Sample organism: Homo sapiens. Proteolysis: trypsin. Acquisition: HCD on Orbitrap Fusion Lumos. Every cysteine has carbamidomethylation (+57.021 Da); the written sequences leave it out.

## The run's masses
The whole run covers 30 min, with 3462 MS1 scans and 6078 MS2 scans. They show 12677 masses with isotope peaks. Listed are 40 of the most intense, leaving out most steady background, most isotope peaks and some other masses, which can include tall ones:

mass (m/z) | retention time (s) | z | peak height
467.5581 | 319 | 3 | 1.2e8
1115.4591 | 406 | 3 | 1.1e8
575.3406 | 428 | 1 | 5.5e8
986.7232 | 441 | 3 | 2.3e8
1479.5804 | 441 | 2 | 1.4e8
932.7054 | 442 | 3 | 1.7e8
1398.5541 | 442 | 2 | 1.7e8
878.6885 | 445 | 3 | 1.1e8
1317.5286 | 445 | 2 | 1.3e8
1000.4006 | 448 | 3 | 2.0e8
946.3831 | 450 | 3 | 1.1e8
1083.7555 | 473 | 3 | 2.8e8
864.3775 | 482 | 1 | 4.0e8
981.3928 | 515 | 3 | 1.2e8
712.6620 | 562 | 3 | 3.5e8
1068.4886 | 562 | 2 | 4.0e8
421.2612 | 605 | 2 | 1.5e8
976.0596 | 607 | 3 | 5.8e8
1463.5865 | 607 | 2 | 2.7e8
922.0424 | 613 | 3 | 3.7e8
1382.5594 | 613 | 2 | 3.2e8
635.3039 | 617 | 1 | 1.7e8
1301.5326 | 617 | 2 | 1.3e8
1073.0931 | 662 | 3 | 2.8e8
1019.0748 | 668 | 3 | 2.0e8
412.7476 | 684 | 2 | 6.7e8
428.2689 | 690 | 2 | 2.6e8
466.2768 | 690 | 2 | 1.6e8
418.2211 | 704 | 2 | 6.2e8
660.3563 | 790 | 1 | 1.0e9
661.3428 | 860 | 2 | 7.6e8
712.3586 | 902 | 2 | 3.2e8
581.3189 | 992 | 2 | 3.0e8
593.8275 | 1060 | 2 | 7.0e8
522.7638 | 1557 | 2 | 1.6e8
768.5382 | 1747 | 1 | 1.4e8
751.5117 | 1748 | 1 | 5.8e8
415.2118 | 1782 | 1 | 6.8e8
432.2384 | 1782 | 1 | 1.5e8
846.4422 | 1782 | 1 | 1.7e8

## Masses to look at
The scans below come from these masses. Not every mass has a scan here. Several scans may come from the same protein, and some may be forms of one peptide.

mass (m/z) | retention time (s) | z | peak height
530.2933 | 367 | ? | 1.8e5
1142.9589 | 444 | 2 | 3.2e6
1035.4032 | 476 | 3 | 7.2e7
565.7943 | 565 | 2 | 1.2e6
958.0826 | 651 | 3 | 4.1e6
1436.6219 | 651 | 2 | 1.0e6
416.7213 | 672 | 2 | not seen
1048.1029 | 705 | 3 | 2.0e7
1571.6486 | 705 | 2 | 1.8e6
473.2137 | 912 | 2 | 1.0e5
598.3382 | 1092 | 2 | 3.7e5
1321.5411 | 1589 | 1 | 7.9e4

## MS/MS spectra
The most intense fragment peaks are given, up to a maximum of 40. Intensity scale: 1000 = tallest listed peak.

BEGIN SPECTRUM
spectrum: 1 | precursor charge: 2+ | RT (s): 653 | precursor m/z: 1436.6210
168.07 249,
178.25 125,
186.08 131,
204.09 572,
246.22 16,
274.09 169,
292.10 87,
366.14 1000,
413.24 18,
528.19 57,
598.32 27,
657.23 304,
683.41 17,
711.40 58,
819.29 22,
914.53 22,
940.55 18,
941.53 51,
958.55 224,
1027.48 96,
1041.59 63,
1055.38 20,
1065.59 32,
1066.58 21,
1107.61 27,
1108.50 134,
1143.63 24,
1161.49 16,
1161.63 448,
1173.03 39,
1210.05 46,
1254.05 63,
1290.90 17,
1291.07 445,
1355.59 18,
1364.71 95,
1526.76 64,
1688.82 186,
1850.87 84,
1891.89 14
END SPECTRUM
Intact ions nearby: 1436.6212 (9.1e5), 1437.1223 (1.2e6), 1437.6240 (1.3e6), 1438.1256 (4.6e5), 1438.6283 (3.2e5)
Matched peaks: 168.07 is oxonium HexNAc-2H2O, 186.08 is oxonium HexNAc-H2O, 204.09 is oxonium HexNAc, 274.09 is oxonium NeuAc-H2O, 292.10 is oxonium NeuAc, 366.14 is oxonium HexHexNAc, 413.24 is b4, 528.19 is oxonium Hex2HexNAc, 598.32 is b6, 657.23 is oxonium HexHexNAcNeuAc, 683.41 is a7, 711.40 is b7, 958.55 is Y0, 1161.63 is Y1, 1364.71 is Y2, 1526.76 is Y3, 1688.82 is Y4, 1850.87 is Y5
Ranking:
1) TPLTAN[Glycan:HexNAc4Hex5NeuAc1]ITK (90%)

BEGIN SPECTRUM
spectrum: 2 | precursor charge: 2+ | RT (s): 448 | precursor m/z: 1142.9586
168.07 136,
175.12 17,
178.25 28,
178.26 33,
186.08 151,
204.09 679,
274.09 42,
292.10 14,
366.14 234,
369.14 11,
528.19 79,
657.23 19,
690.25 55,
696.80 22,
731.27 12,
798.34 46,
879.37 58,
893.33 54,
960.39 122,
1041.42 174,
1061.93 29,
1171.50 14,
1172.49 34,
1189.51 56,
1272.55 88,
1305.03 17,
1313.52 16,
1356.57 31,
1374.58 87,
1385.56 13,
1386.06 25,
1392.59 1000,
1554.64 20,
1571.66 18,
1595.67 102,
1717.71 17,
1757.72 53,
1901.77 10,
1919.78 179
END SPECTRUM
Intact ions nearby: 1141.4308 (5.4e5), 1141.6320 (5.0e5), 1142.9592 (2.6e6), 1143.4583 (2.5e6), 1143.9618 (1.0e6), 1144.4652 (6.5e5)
Matched peaks: nothing assigned
Ranking: not identified

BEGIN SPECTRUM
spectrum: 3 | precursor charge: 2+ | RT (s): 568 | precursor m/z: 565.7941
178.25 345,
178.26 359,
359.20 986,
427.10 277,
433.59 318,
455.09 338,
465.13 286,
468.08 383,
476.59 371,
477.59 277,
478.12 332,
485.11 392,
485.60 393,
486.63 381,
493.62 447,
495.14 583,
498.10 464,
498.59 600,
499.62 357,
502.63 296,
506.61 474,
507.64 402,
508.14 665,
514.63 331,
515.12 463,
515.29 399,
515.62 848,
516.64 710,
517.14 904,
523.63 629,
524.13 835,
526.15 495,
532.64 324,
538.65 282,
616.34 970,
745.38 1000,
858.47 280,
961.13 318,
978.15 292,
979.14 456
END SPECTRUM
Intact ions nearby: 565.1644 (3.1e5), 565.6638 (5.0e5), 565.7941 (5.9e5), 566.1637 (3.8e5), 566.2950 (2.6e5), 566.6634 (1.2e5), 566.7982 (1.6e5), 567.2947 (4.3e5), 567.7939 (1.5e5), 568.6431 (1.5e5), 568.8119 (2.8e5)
Matched peaks: 359.20 is y3, 515.29 is y5, 616.34 is y6, 745.38 is y7, 858.47 is y8
Ranking:
1) ASNLETGVPSR (99%)

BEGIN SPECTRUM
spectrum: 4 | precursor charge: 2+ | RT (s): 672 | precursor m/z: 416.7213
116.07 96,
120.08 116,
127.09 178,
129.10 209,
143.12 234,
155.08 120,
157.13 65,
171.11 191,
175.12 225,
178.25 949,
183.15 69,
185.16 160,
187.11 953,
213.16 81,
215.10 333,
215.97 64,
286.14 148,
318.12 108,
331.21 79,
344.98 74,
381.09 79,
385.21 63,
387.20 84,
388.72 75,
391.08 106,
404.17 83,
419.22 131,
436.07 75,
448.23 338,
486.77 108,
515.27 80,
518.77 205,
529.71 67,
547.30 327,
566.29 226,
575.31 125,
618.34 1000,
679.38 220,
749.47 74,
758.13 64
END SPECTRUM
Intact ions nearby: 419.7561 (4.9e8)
Matched peaks: 143.12 is int. VA-CO, 171.11 is int. VA, 175.12 is y1, 185.16 is int. VL-CO, 187.11 is a2, 213.16 is int. VL, 215.10 is b2, 286.14 is b3, 318.12 is y2-NH3, 385.21 is b4, 448.23 is y3, 547.30 is y4, 618.34 is y5
Ranking:
1) DVAVLCR (90%)

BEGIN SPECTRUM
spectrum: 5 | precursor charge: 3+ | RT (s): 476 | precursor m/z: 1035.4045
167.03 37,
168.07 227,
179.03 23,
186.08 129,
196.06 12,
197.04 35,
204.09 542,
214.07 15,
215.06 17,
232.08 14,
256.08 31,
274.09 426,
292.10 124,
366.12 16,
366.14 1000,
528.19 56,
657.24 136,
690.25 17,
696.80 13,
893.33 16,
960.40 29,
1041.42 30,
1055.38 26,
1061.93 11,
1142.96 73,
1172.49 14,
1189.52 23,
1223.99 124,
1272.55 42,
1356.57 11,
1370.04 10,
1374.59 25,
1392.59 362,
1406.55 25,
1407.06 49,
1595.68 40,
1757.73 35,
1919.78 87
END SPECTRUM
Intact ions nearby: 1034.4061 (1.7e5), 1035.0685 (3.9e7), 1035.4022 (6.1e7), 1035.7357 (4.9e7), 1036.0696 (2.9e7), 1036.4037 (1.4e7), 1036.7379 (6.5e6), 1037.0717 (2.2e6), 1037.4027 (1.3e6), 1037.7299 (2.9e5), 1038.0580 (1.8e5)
Matched peaks: nothing assigned
Ranking: no confident match

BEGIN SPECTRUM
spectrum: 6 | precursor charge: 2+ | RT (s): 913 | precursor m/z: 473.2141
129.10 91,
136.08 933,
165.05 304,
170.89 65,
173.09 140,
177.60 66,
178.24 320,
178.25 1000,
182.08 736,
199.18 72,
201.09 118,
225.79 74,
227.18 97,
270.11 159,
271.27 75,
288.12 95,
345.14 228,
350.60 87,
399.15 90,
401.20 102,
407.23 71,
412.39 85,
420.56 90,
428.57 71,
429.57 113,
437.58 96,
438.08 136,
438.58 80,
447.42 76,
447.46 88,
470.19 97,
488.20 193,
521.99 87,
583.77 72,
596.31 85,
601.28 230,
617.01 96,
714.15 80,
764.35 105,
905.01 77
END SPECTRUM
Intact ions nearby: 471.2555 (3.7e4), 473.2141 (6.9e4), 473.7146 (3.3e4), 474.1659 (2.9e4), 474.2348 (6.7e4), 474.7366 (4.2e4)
Matched peaks: 136.08 is Y immonium, 173.09 is a2, 182.08 is y1, 201.09 is b2, 288.12 is a3, 345.14 is y2, 399.15 is b4-H2O, 401.20 is int. DTAL, 470.19 is b5-H2O, 488.20 is b5, 601.28 is b6, 764.35 is b7
Ranking:
1) AEDTALYY (45%)
2) AEDTAIYY (45%)
These differ only by I and L, which have the same mass.

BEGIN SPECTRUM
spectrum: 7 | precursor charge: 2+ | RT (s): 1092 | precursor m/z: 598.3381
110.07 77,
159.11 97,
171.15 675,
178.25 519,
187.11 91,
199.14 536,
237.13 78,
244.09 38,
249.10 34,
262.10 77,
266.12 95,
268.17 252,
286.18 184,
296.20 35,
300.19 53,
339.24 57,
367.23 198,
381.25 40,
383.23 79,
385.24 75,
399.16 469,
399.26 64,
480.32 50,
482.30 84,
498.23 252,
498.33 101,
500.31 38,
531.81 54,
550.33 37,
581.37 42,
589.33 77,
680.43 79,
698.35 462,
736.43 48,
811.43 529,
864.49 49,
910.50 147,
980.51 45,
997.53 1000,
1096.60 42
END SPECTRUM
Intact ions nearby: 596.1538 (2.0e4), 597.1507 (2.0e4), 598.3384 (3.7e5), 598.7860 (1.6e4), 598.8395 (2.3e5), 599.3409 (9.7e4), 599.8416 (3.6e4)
Matched peaks: 110.07 is H immonium, 159.11 is int. VS-CO, 171.15 is a2, 187.11 is int. VS, 199.14 is b2, 237.13 is int. VH, 244.09 is y2-H2O, 262.10 is y2, 266.12 is int. HQ, 268.17 is b3-H2O, 286.18 is b3, 300.19 is int. SVL, 367.23 is b4-H2O, 385.24 is b4, 399.16 is y3, 399.26 is int. VSVL, 480.32 is b5-H2O, 498.23 is y4, 498.33 is b5, 531.81 is b10(2+), 581.37 is b6-H2O, 589.33 is precursor-H2O(2+), 680.43 is b7-H2O, 698.35 is y6, 811.43 is y7, 910.50 is y8, 997.53 is y9, 1096.60 is y10
Ranking:
1) VVSVLTVVHQD (99%)

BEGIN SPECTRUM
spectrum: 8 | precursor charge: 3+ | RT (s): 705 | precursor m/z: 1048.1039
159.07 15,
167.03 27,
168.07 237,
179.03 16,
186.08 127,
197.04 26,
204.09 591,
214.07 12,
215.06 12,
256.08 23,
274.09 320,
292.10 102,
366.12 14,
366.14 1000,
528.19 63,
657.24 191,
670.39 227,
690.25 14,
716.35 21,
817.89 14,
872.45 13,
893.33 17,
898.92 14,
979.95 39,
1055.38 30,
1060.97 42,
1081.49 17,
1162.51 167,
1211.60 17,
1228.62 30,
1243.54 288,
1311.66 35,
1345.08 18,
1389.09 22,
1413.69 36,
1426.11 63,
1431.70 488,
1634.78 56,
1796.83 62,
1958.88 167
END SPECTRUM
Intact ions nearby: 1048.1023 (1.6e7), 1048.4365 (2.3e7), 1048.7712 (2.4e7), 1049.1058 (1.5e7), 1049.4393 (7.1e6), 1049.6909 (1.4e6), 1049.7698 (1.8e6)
Matched peaks: 168.07 is oxonium HexNAc-2H2O, 186.08 is oxonium HexNAc-H2O, 204.09 is oxonium HexNAc, 274.09 is oxonium NeuAc-H2O, 292.10 is oxonium NeuAc, 366.14 is oxonium HexHexNAc, 528.19 is oxonium Hex2HexNAc, 657.24 is oxonium HexHexNAcNeuAc, 670.39 is y6, 716.35 is Y1(2+), 817.89 is Y2(2+), 872.45 is y8, 898.92 is Y3(2+), 979.95 is Y4(2+), 1060.97 is Y5(2+), 1228.62 is Y0, 1431.70 is Y1, 1634.78 is Y2, 1796.83 is Y3, 1958.88 is Y4
Ranking:
1) EN[Glycan:HexNAc4Hex5NeuAc1]ISDPTSPLR (90%)

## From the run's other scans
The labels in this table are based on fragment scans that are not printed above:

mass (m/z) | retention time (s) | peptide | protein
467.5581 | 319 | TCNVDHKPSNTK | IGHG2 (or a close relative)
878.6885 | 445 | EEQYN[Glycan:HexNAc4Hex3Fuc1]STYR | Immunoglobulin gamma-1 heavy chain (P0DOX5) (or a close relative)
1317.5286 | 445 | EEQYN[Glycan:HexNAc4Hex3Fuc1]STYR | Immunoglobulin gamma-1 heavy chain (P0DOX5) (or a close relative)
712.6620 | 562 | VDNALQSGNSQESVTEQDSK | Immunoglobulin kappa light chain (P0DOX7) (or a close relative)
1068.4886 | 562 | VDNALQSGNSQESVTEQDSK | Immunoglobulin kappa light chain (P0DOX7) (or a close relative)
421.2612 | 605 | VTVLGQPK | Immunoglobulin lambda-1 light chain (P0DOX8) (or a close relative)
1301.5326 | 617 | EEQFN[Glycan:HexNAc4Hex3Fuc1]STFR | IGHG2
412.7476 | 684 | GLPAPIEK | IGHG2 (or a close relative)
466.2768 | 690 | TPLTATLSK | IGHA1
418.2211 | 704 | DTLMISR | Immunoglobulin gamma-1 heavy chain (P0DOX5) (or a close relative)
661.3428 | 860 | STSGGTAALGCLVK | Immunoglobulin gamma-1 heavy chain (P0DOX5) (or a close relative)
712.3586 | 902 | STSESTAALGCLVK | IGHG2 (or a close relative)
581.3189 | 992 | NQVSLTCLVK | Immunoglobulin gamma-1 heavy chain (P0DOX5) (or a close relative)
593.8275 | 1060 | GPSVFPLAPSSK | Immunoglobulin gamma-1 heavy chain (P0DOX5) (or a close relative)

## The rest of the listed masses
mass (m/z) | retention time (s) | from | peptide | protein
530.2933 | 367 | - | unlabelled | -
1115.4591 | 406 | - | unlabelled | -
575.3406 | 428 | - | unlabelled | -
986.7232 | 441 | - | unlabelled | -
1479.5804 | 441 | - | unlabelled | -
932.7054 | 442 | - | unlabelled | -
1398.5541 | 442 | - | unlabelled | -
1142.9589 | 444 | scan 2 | unlabelled | -
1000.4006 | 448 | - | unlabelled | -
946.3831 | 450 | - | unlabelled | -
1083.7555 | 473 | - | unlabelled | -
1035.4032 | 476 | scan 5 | unlabelled | -
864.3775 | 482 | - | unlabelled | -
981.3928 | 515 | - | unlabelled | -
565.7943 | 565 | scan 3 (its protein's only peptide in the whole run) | ASNLETGVPSR | IGKV1-33 (rests on one peptide)
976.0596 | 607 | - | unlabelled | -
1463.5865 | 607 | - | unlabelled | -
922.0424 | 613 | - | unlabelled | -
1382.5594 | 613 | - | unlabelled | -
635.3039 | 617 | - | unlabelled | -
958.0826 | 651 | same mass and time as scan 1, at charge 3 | TPLTAN[Glycan:HexNAc4Hex5NeuAc1]ITK | Immunoglobulin alpha-2 heavy chain (P0DOX2) (or a close relative)
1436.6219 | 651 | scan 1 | TPLTAN[Glycan:HexNAc4Hex5NeuAc1]ITK | Immunoglobulin alpha-2 heavy chain (P0DOX2) (or a close relative)
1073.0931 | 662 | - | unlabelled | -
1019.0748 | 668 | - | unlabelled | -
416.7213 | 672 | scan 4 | DVAVLCR | CD5L
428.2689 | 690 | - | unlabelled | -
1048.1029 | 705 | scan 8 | EN[Glycan:HexNAc4Hex5NeuAc1]ISDPTSPLR | JCHAIN
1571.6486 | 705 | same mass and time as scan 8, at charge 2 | EN[Glycan:HexNAc4Hex5NeuAc1]ISDPTSPLR | JCHAIN
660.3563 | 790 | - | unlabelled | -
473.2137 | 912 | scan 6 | AEDTALYY (I or L uncertain) | IGHV3-43D (or a close relative)
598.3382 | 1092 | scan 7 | VVSVLTVVHQD | IGHG2
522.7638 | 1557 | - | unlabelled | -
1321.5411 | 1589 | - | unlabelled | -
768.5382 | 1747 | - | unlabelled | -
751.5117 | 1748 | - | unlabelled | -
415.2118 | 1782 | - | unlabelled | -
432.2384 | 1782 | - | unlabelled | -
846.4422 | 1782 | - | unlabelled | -